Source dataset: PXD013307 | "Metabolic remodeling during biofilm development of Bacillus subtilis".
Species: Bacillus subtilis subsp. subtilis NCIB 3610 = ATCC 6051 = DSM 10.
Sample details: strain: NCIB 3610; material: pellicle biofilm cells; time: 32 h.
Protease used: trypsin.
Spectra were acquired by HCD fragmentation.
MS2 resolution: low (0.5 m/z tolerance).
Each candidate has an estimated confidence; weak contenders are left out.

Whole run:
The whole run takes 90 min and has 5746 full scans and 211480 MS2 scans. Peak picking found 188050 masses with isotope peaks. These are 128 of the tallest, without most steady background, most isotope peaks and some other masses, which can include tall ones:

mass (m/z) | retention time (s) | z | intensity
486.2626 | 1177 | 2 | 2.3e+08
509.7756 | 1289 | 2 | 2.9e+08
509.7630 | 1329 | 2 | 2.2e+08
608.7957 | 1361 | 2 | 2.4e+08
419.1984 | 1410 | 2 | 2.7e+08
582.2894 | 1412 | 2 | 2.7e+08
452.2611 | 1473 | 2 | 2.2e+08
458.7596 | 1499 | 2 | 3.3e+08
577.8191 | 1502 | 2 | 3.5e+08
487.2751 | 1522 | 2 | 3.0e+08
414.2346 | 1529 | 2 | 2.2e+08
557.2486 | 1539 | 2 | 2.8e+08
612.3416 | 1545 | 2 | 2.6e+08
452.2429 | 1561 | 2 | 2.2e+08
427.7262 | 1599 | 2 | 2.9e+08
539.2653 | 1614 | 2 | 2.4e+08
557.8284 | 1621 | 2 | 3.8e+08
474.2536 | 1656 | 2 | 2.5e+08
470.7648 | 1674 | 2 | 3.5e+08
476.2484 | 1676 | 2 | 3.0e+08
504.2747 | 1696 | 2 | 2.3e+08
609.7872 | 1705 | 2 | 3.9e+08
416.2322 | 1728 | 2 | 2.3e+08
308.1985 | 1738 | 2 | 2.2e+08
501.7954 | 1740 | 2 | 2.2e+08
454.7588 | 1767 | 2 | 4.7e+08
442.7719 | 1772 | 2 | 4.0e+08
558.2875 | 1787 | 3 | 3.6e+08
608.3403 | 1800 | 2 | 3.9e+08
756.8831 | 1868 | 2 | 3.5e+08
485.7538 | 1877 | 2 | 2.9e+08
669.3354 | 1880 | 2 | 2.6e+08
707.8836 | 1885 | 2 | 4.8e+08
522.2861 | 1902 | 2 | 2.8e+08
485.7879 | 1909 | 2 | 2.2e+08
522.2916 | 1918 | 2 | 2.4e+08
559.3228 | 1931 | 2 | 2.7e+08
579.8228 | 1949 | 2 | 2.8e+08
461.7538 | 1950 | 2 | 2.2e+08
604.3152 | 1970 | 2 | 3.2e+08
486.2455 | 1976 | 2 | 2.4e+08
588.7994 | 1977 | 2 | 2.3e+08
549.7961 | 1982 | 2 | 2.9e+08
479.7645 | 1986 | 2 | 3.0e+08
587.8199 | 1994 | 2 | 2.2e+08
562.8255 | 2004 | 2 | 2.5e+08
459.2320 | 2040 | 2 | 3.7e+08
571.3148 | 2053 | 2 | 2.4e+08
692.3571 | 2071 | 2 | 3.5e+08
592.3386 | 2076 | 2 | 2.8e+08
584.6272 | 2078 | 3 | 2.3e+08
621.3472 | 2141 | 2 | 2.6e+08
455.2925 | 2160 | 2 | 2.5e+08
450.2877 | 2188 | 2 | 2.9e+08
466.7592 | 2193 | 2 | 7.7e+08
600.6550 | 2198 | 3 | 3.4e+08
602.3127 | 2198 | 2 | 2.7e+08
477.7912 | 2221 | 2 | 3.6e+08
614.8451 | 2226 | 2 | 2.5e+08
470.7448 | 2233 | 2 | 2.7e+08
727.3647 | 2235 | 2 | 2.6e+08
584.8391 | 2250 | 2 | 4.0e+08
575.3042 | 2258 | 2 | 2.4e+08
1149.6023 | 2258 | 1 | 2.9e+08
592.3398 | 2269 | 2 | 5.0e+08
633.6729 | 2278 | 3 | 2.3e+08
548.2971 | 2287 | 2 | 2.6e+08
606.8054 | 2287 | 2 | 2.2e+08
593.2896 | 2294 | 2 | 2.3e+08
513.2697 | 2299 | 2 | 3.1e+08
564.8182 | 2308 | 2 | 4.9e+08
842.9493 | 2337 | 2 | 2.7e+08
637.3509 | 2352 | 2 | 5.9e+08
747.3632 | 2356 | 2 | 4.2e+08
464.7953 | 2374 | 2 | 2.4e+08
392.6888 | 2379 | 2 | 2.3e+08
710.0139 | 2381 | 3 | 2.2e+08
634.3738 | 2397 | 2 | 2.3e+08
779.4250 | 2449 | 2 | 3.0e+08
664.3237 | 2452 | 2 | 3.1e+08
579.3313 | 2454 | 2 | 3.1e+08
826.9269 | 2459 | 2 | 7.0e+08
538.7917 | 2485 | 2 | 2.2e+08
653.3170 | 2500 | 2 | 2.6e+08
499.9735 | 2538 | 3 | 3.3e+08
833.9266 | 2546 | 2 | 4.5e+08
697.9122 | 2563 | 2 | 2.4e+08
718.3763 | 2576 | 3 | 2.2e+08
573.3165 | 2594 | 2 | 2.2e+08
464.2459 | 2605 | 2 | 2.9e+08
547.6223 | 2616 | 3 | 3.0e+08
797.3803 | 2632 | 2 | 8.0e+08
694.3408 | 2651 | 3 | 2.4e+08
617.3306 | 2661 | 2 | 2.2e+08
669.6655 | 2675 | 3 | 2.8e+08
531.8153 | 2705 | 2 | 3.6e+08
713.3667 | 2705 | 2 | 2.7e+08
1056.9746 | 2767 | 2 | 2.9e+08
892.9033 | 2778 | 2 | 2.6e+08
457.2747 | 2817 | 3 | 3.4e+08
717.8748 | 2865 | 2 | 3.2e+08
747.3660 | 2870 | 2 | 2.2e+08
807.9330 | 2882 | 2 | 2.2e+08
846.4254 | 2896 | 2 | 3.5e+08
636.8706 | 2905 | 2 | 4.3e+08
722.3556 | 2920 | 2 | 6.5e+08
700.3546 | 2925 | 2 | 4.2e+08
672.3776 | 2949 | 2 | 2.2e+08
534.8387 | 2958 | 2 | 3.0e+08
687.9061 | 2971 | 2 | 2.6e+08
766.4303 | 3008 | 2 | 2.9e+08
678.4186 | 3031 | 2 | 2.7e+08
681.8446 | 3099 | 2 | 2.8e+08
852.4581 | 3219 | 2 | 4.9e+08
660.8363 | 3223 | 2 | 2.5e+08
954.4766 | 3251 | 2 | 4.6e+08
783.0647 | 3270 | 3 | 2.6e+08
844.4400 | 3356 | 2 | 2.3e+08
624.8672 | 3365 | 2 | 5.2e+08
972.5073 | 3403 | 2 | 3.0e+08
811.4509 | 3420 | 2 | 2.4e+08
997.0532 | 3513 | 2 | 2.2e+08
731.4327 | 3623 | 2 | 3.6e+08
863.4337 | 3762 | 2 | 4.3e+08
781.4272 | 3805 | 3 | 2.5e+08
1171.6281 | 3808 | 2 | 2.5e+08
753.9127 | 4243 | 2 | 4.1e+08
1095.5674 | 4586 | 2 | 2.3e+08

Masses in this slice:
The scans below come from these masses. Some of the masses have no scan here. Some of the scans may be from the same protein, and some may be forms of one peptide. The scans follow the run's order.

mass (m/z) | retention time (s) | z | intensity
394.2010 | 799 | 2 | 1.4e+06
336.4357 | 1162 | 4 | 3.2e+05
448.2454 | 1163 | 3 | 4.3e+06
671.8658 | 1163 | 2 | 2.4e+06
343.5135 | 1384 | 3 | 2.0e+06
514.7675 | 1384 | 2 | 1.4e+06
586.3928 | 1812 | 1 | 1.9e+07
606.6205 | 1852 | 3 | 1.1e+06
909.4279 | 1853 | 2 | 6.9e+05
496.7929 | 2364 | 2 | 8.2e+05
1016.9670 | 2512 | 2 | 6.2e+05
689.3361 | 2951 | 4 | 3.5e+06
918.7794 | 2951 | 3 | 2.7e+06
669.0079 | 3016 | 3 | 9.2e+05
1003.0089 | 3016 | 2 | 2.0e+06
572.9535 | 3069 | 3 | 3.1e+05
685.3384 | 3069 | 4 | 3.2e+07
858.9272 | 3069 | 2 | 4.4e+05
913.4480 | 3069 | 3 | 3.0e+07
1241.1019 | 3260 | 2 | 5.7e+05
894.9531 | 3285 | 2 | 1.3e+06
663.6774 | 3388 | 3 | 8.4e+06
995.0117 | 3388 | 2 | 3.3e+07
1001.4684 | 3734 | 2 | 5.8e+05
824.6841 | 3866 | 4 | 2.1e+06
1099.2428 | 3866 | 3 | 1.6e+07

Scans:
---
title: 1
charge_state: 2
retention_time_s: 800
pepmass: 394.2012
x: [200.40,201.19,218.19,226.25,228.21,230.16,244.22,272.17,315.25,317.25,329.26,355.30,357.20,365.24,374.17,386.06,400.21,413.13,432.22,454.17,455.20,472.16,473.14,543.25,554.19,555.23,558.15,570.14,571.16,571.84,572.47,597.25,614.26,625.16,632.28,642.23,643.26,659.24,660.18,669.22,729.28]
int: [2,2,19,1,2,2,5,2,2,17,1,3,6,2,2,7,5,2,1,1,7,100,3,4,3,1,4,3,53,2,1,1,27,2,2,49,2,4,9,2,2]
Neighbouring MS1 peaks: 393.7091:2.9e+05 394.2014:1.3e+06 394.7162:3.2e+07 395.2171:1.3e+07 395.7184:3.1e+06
What each peak is:
mz,ion
244.22,y2 +PK
558.15,y5 +NEA
455.20,b4-H2O
Shortlist:
1) TQNEAPK [0.80]
Source protein: Quinol oxidase subunit 2 (qoxA, P34957), if the peptide is right

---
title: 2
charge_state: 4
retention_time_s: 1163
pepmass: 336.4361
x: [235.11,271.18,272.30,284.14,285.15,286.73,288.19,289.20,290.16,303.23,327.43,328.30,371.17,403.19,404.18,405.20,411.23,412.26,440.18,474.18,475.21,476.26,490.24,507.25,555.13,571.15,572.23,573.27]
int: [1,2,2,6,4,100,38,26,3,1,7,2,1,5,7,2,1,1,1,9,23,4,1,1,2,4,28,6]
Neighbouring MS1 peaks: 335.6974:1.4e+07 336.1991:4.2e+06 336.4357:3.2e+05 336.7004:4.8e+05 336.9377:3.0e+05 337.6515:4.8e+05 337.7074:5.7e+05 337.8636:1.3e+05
What each peak is: none
Shortlist:
1) RLGYQAVSPHSK [0.90]
Source protein: Quinol oxidase subunit 2 (qoxA, P34957)

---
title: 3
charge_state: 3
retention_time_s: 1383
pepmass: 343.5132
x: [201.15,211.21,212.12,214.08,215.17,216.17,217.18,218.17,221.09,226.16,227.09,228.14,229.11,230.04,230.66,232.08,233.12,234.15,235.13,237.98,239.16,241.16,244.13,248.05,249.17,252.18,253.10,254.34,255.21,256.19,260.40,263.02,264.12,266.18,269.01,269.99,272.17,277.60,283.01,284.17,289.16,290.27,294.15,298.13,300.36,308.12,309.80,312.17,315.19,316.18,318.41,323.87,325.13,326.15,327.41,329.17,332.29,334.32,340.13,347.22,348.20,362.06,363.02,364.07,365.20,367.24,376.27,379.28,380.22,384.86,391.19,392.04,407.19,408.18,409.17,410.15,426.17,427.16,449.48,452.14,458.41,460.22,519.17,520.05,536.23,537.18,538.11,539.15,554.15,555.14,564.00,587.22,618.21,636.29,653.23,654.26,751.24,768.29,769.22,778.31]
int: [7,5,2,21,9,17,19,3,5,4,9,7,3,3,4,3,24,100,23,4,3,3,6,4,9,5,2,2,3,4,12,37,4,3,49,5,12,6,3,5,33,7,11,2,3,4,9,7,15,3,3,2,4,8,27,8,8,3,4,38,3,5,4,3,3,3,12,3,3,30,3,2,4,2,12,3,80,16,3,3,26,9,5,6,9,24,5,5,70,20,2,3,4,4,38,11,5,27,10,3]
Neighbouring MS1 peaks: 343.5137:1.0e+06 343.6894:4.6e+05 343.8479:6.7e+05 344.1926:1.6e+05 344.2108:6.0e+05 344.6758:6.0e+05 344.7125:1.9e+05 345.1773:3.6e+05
What each peak is:
mz,ion
289.16,y2 +NR
426.17,y3 +H
554.15,y4 +Q
653.23,y5 +V
327.41,y5^2
768.29,y6 +D
384.86,y6^2
458.41,y7^2 +F
272.17,y2-NH3
409.17,y3-NH3
233.12,a2
410.15,y3-NH3 13C
427.16,y3 13C
555.14,y4 13C
654.26,y5 13C
769.22,y6 13C
Shortlist:
1) LFDVQHNR [0.99]
Source protein: Uncharacterized protein YpzJ (ypzJ, C0H447)

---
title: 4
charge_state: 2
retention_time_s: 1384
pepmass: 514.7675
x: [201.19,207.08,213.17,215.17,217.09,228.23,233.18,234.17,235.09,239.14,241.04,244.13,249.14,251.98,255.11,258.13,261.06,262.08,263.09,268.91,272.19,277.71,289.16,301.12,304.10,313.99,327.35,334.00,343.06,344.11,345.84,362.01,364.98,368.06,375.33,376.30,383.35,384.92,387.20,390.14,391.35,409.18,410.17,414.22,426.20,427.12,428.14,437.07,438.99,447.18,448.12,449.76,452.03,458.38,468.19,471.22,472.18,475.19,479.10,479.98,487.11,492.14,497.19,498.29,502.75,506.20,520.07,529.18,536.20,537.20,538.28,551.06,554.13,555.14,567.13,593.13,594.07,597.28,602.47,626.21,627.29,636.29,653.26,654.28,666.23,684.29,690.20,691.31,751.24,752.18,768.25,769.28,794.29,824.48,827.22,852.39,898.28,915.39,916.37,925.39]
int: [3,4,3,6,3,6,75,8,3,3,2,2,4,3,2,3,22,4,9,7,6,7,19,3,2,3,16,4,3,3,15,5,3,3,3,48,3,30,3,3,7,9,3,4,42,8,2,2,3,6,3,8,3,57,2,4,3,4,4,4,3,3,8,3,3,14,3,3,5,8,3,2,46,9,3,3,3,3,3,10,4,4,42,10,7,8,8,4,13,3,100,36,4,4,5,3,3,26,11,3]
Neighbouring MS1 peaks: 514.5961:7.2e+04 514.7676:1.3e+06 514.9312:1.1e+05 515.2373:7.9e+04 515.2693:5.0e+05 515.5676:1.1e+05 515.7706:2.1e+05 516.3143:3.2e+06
Same neutral mass as scan 3, in a different charge state and at about the same time. Recurring here: that scan's y2, y3, y4, y5, y5^2, y6, y6^2 and y7^2.
What each peak is:
mz,ion
289.16,y2 +NR
426.20,y3 +H
554.13,y4 +Q
653.26,y5 +V
327.35,y5^2
768.25,y6 +D
384.92,y6^2
915.39,y7 +F
458.38,y7^2
261.06,b2 +LF
376.30,b3 +D
475.19,b4 +V
409.18,y3-NH3
537.20,y4-NH3
636.29,y5-NH3
751.24,y6-NH3
233.18,a2
410.17,y3-NH3 13C
427.12,y3 13C
538.28,y4-NH3 13C
555.14,y4 13C
654.28,y5 13C
752.18,y6-NH3 13C
769.28,y6 13C
916.37,y7 13C
Shortlist:
1) LFDVQHNR [0.99]
Source protein: Uncharacterized protein YpzJ (ypzJ, C0H447)

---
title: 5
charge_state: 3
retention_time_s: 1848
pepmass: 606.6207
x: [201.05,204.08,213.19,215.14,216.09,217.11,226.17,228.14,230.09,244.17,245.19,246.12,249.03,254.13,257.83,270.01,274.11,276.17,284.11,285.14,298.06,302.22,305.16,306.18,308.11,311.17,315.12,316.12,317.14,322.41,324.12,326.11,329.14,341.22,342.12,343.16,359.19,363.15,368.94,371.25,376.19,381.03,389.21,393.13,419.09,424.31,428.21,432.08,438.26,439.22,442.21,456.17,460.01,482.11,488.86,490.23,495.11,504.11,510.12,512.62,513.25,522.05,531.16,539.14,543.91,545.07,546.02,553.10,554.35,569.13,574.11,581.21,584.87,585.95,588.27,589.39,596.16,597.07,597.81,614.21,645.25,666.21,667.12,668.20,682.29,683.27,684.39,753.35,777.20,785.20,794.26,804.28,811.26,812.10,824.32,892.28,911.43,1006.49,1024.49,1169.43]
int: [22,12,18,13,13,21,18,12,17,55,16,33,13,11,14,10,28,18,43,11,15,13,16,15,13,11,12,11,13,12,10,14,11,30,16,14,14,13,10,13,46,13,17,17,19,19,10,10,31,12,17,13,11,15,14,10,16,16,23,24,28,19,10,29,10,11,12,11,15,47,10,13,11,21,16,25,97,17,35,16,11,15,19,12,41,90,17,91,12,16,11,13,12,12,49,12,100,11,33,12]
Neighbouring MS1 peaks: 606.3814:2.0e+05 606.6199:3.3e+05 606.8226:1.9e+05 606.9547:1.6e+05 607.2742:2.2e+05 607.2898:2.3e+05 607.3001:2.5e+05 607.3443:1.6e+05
What each peak is:
mz,ion
376.19,y3 +SNR
539.14,y4 +Y
596.16,y5 +G
683.27,y6 +S
228.14,b2 +KV
341.22,b3 +I
428.21,b4 +S
389.21,b6^2 +WY
1006.49,b8 +DN
666.21,y6-NH3
597.07,y5 13C
684.39,y6 13C
Shortlist:
1) KVISWYDNESGYSNR [0.99]
Source protein: Glyceraldehyde-3-phosphate dehydrogenase 1 (gapA, P09124)

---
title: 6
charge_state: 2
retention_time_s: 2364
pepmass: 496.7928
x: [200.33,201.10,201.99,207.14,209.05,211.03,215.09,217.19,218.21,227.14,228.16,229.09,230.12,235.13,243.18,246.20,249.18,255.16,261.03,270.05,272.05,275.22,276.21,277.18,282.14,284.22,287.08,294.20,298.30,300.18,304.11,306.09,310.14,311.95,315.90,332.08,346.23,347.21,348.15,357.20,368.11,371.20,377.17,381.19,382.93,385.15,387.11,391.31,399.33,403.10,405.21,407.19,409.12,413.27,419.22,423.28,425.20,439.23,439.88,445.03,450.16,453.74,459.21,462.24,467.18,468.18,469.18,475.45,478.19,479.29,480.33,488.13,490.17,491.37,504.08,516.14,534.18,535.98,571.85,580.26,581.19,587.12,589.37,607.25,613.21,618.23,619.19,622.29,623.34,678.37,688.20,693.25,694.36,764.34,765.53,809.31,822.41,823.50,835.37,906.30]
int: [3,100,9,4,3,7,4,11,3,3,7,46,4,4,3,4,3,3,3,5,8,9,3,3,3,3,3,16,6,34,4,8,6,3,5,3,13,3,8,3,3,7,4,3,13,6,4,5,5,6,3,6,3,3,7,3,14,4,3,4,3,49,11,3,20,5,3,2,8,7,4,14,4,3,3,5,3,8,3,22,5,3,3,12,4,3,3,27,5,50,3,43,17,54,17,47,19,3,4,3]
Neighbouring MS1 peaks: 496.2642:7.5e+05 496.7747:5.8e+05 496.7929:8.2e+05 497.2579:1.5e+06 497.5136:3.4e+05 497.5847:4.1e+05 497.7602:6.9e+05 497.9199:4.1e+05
What each peak is:
mz,ion
275.22,y2 +KK
346.23,y3 +A
459.21,y4 +I
622.29,y5 +Y
693.25,y6 +A
764.34,y7 +A
382.93,y7^2
229.09,b2 +DL
300.18,b3 +A
371.20,b4 +A
534.18,b5 +Y
211.03,b2-H2O
282.14,b3-H2O
201.10,a2
272.05,a3
623.34,y5 13C
694.36,y6 13C
765.53,y7 13C
Shortlist:
1) DLAAYIAKK [0.99]
Source protein: Glyceraldehyde-3-phosphate dehydrogenase 1 (gapA, P09124)

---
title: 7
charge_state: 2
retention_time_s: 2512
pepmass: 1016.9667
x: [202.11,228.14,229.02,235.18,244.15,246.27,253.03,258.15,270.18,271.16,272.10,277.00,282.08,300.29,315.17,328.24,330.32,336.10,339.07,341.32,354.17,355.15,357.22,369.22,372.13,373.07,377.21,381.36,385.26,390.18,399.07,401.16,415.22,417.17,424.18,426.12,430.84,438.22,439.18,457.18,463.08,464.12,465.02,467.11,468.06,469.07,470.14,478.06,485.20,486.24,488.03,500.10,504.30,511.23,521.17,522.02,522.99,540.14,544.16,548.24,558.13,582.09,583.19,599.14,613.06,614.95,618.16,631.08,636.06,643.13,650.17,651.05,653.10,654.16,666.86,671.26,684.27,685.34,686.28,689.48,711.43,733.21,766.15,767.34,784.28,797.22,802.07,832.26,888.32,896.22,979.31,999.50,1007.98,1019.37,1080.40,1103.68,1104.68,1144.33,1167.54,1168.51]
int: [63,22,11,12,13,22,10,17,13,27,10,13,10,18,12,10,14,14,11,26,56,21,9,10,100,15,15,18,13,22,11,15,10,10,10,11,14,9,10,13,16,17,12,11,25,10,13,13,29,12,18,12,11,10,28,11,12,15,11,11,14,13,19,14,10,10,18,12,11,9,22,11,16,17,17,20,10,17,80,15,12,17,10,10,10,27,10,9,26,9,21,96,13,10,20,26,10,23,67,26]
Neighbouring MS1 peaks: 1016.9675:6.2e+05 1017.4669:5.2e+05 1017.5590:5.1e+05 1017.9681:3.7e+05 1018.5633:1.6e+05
What each peak is:
mz,ion
246.27,y2 +VK
377.21,y3 +M
464.12,y4 +S
521.17,y5 +G
650.17,y6 +E
797.22,y7 +M[Oxidation]
896.22,y8 +V
1144.33,y10 +TM[Oxidation]
202.11,b2 +NS
390.18,b4 +ST
618.16,b6 +ID
372.13,b4-H2O
485.20,b5-H2O
671.26,b7-H2O
784.28,b8-H2O
1007.98,p-H2O^2
522.02,y5 13C
651.05,y6 13C
Shortlist:
1) NSSTIDALSTM[Oxidation]VM[Oxidation]EGSMVK [0.99]
Source protein: Glyceraldehyde-3-phosphate dehydrogenase 1 (gapA, P09124)

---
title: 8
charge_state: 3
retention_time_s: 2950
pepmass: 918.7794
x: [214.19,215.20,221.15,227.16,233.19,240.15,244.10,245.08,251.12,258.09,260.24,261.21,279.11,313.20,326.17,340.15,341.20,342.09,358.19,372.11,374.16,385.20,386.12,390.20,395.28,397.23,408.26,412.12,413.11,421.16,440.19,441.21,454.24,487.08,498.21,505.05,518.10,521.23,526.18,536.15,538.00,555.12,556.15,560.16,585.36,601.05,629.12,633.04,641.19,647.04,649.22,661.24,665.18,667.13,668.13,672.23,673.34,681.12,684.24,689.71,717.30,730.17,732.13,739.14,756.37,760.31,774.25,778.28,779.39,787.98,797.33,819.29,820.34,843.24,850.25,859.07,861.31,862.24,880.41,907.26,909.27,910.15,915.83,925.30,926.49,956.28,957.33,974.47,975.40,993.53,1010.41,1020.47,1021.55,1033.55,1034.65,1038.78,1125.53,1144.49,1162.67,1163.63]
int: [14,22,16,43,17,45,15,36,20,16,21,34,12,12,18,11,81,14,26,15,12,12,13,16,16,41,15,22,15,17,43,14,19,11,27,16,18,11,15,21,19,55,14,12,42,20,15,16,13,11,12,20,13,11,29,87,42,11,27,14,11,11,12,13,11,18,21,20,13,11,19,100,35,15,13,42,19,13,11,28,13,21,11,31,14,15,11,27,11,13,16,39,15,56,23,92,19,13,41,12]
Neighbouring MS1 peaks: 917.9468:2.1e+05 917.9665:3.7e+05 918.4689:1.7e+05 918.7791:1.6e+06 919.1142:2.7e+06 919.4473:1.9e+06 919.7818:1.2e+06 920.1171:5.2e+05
What each peak is:
mz,ion
260.24,y2 +LK
397.23,y3 +H
498.21,y4 +T
585.36,y5 +S
672.23,y6 +S
819.29,y7 +F
1033.55,y9 +LT
1162.67,y10 +E
859.07,y15^2
258.09,b2 +EK
421.16,b3 +Y
536.15,b4 +D
665.18,b5 +E
778.28,b6 +L
925.30,b7 +M[Oxidation]
689.71,b11^2
861.31,b14^2 +VDE
240.15,b2-H2O
760.31,b6-H2O
1020.47,b8-H2O
673.34,y6 13C
779.39,b6 13C
820.34,y7 13C
926.49,b7 13C
1021.55,b8-H2O 13C
1034.65,y9 13C
1163.63,y10 13C
Shortlist:
1) EKYDELM[Oxidation]LPENVDELTFSSTHLK [0.99]
Source protein: Quinol oxidase subunit 2 (qoxA, P34957)

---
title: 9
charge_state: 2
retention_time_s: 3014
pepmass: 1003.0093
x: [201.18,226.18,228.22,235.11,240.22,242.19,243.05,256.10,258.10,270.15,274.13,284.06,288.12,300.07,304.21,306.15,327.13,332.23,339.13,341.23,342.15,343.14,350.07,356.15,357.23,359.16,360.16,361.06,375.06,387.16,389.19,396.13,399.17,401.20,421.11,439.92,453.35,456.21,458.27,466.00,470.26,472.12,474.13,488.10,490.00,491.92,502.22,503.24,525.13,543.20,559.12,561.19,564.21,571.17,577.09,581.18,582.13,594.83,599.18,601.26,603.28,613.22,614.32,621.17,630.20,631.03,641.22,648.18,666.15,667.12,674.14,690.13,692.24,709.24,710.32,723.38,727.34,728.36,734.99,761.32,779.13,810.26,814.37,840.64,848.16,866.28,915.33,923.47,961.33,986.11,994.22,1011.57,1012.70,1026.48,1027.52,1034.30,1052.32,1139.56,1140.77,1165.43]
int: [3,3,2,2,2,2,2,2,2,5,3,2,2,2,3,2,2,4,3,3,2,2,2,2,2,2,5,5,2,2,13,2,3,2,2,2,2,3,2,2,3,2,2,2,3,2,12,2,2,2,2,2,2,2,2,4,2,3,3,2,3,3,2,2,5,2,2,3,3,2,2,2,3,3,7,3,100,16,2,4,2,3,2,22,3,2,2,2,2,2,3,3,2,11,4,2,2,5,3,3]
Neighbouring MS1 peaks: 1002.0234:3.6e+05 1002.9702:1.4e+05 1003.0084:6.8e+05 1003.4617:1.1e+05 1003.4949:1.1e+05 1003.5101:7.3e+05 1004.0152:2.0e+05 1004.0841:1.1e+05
What each peak is:
mz,ion
332.23,y3 +GQK
389.19,y4 +G
502.22,y5 +L
630.20,y6 +Q
727.34,y7 +P
840.64,y8 +I
1026.48,y9 +W
1139.56,y10 +L
201.18,b2 +IS
288.12,b3 +S
359.16,b4 +A
474.13,b5 +D
561.19,b6 +S
866.28,b9 +M[Oxidation]AS
1165.43,b11 +LW
613.22,y6-NH3
710.32,y7-NH3
270.15,b3-H2O
456.21,b5-H2O
543.20,b6-H2O
690.13,b7-H2O
761.32,b8-H2O
961.33,b10-H2O
503.24,y5 13C
631.03,y6 13C
728.36,y7 13C
1027.52,y9 13C
Shortlist:
1) ISSADSM[Oxidation]ASLWIPQLGGQK [0.99]
Source protein: Quinol oxidase subunit 2 (qoxA, P34957)

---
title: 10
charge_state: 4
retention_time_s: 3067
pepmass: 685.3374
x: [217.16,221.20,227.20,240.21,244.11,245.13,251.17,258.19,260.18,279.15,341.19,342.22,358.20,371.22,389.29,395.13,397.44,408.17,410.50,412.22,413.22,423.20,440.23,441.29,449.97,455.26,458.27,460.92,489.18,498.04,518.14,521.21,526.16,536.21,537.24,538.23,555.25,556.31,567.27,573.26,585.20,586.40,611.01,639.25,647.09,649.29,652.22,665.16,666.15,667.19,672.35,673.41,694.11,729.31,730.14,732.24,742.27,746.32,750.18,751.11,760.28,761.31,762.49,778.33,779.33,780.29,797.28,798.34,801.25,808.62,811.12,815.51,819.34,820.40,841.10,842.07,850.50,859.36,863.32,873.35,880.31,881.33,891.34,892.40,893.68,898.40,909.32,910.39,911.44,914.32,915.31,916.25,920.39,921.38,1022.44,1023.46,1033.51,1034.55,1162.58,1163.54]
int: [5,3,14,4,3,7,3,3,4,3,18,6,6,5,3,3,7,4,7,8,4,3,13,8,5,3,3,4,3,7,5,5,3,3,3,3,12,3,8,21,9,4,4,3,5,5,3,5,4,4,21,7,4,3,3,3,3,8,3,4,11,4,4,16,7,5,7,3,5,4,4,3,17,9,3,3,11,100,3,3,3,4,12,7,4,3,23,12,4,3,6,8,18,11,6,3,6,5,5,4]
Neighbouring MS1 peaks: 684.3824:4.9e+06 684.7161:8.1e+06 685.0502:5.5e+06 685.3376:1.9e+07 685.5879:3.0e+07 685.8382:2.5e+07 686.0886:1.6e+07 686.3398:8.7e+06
Relative to scan 8, the neutral mass is about 16.00 Da lighter. Recurring here: that scan's b6, y2, y5, y6, y7, y9, y10 and y15^2. Shifted by that mass: that scan's b7 to 909.32.
What each peak is:
mz,ion
260.18,y2 +LK
585.20,y5 +STH
672.35,y6 +S
819.34,y7 +F
920.39,y8 +T
1033.51,y9 +L
1162.58,y10 +E
639.25,y11^2 +D
746.32,y13^2 +NV
859.36,y15^2 +PE
536.21,b4
665.16,b5 +E
778.33,b6 +L
909.32,b7 +M
1022.44,b8 +L
518.14,b4-H2O
760.28,b6-H2O
891.34,b7-H2O
586.40,y5 13C
673.41,y6 13C
779.33,b6 13C
820.40,y7 13C
892.40,b7-H2O 13C
910.39,b7 13C
921.38,y8 13C
1023.46,b8 13C
1034.55,y9 13C
1163.54,y10 13C
Shortlist:
1) EKYDELMLPENVDELTFSSTHLK [0.99]
Source protein: Quinol oxidase subunit 2 (qoxA, P34957)

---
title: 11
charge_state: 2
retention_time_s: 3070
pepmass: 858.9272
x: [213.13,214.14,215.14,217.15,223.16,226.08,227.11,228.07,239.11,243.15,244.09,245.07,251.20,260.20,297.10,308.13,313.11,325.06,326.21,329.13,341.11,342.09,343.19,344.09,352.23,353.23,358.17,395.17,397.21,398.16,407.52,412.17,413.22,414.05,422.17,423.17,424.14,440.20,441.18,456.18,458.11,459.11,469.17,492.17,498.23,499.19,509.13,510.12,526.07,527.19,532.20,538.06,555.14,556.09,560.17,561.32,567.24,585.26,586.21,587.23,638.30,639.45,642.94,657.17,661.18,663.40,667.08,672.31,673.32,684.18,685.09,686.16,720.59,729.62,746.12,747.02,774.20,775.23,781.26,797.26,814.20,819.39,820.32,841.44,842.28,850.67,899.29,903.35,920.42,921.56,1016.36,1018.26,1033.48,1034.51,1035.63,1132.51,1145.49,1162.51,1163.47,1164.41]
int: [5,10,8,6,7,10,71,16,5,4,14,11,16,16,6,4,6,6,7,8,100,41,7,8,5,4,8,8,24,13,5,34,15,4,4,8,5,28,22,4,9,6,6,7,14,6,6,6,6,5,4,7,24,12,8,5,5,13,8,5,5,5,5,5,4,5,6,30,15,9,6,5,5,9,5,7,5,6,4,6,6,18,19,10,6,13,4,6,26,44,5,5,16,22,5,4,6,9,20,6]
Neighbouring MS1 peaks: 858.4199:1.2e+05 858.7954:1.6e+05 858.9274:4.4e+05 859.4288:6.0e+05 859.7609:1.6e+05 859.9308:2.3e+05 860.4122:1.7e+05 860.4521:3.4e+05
Compared with scan 10, the neutral mass is about 1021.48 Da lighter. The two peak together, so the shorter may have broken off the longer in the ion source. Recurring here: scan 10's y2, y5, y6, y7, y8, y9 and y10.
What each peak is:
mz,ion
260.20,y2 +LK
397.21,y3 +H
498.23,y4 +T
585.26,y5 +S
672.31,y6 +S
819.39,y7 +F
920.42,y8 +T
1033.48,y9 +L
1162.51,y10 +E
227.11,b2 +PE
341.11,b3 +N
440.20,b4 +V
555.14,b5 +D
684.18,b6 +E
797.26,b7 +L
1132.51,b10 +TFS
243.15,y2-NH3
567.24,y5-H2O
1145.49,y10-NH3
422.17,b4-H2O
423.17,b4-NH3
313.11,a3
412.17,a4
673.32,y6 13C
Shortlist:
1) PENVDELTFSSTHLK [0.99]
Source protein: Quinol oxidase subunit 2 (qoxA, P34957)

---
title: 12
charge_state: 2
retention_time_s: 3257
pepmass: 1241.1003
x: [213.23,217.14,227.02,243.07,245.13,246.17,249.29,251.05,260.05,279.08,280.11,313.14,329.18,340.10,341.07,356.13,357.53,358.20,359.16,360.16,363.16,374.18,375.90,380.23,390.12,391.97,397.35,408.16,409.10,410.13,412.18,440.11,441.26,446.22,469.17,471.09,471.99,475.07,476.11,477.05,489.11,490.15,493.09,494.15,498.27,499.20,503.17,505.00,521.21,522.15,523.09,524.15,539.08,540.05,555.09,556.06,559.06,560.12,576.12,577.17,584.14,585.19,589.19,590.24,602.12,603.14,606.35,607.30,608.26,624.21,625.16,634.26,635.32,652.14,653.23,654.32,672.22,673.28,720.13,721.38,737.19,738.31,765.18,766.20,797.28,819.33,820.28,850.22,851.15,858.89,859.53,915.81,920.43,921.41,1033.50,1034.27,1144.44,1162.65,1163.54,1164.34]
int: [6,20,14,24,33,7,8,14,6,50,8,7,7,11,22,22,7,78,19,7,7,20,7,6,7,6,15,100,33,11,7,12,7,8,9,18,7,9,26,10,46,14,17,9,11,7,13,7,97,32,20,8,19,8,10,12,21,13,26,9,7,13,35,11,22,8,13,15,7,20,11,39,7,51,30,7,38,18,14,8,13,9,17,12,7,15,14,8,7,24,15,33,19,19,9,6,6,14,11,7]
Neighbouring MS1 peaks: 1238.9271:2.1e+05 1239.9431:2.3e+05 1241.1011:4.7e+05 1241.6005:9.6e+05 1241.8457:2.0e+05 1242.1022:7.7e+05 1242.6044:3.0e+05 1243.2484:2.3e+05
Compared with scan 10, this peptide measures about 257.13 Da lighter. Recurring here: scan 10's y2, y5, y6, y7, y8, y9, y10 and y15^2. Moved by the same mass: that scan's b4 to 279.08 (b2 here), b5 to 408.16 (b3 here), b6 to 521.21 (b4 here), b7 to 652.14 (b5 here).
What each peak is:
mz,ion
260.05,y2 +LK
397.35,y3 +H
498.27,y4 +T
585.19,y5 +S
672.22,y6 +S
819.33,y7 +F
920.43,y8 +T
1033.50,y9 +L
1162.65,y10 +E
858.89,y15^2
915.81,y16^2 +L
279.08,b2 +YD
408.16,b3 +E
521.21,b4 +L
652.14,b5 +M
390.12,b3-H2O
503.17,b4-H2O
634.26,b5-H2O
251.05,a2
624.21,a5
409.10,b3 13C
522.15,b4 13C
635.32,b5-H2O 13C
673.28,y6 13C
1163.54,y10 13C
Shortlist:
1) YDELMLPENVDELTFSSTHLK [0.99]
Source protein: Quinol oxidase subunit 2 (qoxA, P34957)

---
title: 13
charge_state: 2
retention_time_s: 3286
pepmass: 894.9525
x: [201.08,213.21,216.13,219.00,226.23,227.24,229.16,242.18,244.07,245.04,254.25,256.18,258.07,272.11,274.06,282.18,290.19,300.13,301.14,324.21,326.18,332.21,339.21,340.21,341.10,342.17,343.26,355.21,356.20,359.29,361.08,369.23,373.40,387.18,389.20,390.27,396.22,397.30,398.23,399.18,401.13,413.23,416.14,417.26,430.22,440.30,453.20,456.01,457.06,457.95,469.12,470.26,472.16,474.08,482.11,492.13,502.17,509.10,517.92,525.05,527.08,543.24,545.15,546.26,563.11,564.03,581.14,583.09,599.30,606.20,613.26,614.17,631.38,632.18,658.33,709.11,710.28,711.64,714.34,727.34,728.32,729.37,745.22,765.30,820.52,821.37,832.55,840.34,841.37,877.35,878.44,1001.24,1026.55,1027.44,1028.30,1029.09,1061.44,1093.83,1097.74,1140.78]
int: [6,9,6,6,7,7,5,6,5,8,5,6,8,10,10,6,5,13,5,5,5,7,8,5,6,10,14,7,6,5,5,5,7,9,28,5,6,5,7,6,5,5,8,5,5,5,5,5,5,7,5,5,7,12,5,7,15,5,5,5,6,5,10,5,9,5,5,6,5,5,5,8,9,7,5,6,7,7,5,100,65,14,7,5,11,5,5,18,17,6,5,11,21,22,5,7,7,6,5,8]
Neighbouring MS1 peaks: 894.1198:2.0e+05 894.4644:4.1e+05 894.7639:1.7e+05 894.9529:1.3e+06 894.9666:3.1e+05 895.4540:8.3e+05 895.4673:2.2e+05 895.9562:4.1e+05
Compared with scan 9, this peptide measures about 216.11 Da lighter. The peaks in common include that scan's y3, y4, y5, y7, y8 and y9.
What each peak is:
mz,ion
332.21,y3 +GQK
389.20,y4 +G
502.17,y5 +L
727.34,y7 +PQ
840.34,y8 +I
1026.55,y9 +W
274.06,b3 +SAD
361.08,b4 +S
492.13,b5 +M
563.11,b6 +A
258.07,y2-NH3
613.26,y6-NH3
710.28,y7-NH3
474.08,b5-H2O
545.15,b6-H2O
745.22,b8-H2O
390.27,y4 13C
Shortlist:
1) SADSMASLWIPQLGGQK [0.99]
Source protein: Quinol oxidase subunit 2 (qoxA, P34957)

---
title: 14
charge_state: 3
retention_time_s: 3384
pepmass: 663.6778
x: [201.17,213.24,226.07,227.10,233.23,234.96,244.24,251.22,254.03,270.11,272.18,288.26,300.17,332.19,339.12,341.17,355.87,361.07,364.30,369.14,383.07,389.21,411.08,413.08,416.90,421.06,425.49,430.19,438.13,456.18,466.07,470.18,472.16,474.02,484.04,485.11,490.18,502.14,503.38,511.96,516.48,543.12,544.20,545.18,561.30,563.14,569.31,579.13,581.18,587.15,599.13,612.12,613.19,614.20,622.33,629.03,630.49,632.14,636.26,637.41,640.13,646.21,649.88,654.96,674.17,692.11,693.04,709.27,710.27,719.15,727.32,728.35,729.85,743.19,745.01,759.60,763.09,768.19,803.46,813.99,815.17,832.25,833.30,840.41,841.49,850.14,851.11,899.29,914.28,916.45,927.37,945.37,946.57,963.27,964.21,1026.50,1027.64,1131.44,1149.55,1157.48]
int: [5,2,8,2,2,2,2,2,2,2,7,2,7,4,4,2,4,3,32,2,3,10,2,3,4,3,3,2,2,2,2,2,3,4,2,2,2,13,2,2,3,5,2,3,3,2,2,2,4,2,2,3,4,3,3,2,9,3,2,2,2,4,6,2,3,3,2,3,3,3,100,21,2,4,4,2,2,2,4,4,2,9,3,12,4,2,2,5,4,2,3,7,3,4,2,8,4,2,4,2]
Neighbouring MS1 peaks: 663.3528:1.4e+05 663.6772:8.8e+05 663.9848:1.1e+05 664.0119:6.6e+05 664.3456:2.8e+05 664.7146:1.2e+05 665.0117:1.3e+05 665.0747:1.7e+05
Compared with scan 9, the neutral mass is about 15.99 Da lighter. The peaks in common include scan 9's b2, y3, y4, y5, y6, y7, y8 and y9. Shifted by that mass: that scan's b11 to 1149.55.
What each peak is:
mz,ion
332.19,y3 +GQK
389.21,y4 +G
502.14,y5 +L
630.49,y6 +Q
727.32,y7 +P
364.30,y7^2
840.41,y8 +I
1026.50,y9 +W
201.17,b2 +IS
692.11,b7
963.27,b10 +ASL
1149.55,b11 +W
832.25,b9-H2O
728.35,y7 13C
833.30,b9-H2O 13C
841.49,y8 13C
964.21,b10 13C
1027.64,y9 13C
Shortlist:
1) ISSADSMASLWIPQLGGQK [0.99]
Source protein: Quinol oxidase subunit 2 (qoxA, P34957)

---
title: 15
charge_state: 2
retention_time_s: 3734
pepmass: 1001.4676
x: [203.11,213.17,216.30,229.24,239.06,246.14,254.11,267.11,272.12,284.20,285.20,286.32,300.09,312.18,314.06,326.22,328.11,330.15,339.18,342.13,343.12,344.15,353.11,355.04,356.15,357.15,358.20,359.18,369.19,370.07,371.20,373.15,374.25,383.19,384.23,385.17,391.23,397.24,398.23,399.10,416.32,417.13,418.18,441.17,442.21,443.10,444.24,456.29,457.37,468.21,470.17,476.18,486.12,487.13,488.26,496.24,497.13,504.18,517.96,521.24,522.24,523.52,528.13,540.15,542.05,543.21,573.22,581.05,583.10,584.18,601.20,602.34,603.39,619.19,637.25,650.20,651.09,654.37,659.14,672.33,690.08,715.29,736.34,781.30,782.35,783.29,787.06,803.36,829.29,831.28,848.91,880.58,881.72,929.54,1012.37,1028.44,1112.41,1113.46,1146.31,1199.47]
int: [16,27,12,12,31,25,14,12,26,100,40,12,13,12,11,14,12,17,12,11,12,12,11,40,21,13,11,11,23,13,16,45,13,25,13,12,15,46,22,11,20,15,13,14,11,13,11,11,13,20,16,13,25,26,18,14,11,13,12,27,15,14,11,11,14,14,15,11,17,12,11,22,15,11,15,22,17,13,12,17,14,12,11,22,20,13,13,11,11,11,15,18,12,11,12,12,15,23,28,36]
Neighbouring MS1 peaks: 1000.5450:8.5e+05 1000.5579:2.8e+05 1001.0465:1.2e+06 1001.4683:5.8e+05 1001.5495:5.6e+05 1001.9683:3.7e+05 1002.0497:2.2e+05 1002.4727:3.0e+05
Compared with scan 7, the neutral mass is about 31.00 Da lighter. Recurring here: scan 7's y2, y5 and y6.
What each peak is:
mz,ion
246.14,y2 +VK
521.24,y5 +GSM
650.20,y6 +E
781.30,y7 +M
1112.41,y10 +TMV
1199.47,y11 +S
203.11,b2 +N[Deamidated]S
391.23,b4 +ST
504.18,b5 +I
619.19,b6 +D
803.36,b8 +AL
272.12,b3-H2O
373.15,b4-H2O
486.12,b5-H2O
487.13,b5-NH3
601.20,b6-H2O
476.18,a5
374.25,b4-H2O 13C
Shortlist:
1) N[Deamidated]SSTIDALSTMVMEGSMVK [0.98]
Source protein: Glyceraldehyde-3-phosphate dehydrogenase 1 (gapA, P09124)

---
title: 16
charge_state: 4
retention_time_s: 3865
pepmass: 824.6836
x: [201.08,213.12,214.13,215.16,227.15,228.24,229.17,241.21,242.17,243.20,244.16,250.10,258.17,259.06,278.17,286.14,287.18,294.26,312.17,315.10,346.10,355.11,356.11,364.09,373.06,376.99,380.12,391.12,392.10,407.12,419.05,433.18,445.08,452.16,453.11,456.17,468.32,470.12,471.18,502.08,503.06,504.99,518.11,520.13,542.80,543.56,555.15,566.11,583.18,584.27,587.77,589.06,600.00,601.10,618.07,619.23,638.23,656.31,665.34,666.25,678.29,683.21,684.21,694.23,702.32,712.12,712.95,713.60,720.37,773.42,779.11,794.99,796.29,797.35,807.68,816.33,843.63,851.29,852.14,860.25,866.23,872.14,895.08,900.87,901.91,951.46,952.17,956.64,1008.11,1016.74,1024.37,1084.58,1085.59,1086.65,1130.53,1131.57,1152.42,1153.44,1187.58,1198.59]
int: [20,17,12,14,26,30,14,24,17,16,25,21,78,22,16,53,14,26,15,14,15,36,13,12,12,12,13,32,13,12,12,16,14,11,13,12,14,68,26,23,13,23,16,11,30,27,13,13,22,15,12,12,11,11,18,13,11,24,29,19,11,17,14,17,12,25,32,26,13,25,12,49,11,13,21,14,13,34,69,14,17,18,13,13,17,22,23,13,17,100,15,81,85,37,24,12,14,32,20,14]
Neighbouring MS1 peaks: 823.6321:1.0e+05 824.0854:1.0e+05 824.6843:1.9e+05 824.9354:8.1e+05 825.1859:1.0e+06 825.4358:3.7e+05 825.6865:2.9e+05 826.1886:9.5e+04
What each peak is:
mz,ion
294.26,y2 +FK
407.12,y3 +L
773.42,y6 +RPI
1084.58,y9 +PVD
712.95,y12^2 +LNI
851.29,y14^2 +NY
951.46,y16^2 +TV
286.14,b2 +WV
433.18,b3 +F
683.21,b5 +SY
1152.42,b9
258.17,a2
520.13,b4 or y4
Shortlist:
1) WVFSYPEQDIETVNYLNIPVDRPILFK [0.98]
Source protein: Quinol oxidase subunit 2 (qoxA, P34957)

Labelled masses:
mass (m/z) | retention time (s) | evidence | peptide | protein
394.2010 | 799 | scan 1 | TQNEAPK (uncertain) | qoxA, if the peptide is right
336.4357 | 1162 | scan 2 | RLGYQAVSPHSK | qoxA
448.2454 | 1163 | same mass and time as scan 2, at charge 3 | RLGYQAVSPHSK | qoxA
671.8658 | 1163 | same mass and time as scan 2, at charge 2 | RLGYQAVSPHSK | qoxA
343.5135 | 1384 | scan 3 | LFDVQHNR | ypzJ
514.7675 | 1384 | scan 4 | LFDVQHNR | ypzJ
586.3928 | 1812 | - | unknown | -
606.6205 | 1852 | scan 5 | KVISWYDNESGYSNR | gapA
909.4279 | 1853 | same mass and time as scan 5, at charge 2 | KVISWYDNESGYSNR | gapA
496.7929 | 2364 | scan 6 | DLAAYIAKK | gapA
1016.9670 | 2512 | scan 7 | NSSTIDALSTM[Oxidation]VM[Oxidation]EGSMVK | gapA
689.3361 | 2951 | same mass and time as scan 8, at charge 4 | EKYDELM[Oxidation]LPENVDELTFSSTHLK | qoxA
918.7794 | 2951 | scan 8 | EKYDELM[Oxidation]LPENVDELTFSSTHLK | qoxA
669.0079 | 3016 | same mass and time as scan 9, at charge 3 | ISSADSM[Oxidation]ASLWIPQLGGQK | qoxA
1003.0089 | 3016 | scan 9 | ISSADSM[Oxidation]ASLWIPQLGGQK | qoxA
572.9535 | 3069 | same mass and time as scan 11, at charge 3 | PENVDELTFSSTHLK | qoxA
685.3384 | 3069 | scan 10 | EKYDELMLPENVDELTFSSTHLK | qoxA
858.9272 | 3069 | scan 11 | PENVDELTFSSTHLK | qoxA
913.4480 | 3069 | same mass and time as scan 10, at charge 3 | EKYDELMLPENVDELTFSSTHLK | qoxA
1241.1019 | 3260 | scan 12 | YDELMLPENVDELTFSSTHLK | qoxA
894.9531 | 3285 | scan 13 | SADSMASLWIPQLGGQK | qoxA
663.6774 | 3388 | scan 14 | ISSADSMASLWIPQLGGQK | qoxA
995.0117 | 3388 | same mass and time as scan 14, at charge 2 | ISSADSMASLWIPQLGGQK | qoxA
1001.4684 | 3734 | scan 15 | N[Deamidated]SSTIDALSTMVMEGSMVK | gapA
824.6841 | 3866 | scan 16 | WVFSYPEQDIETVNYLNIPVDRPILFK | qoxA
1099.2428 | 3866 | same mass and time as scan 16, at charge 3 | WVFSYPEQDIETVNYLNIPVDRPILFK | qoxA

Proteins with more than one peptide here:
- Scans 2, 8, 9, 10, 11, 12, 13, 14 and 16: 7 peptides of Quinol oxidase subunit 2 (qoxA, P34957). These scans cover residues 142-187, 251-273 and 290-301 of its 321 residues. Scan 1 may belong here too.
- Scans 5, 6, 7 and 15: 3 peptides of Glyceraldehyde-3-phosphate dehydrogenase 1 (gapA, P09124). These scans cover residues 290-322 and 325-333 of its 335 residues.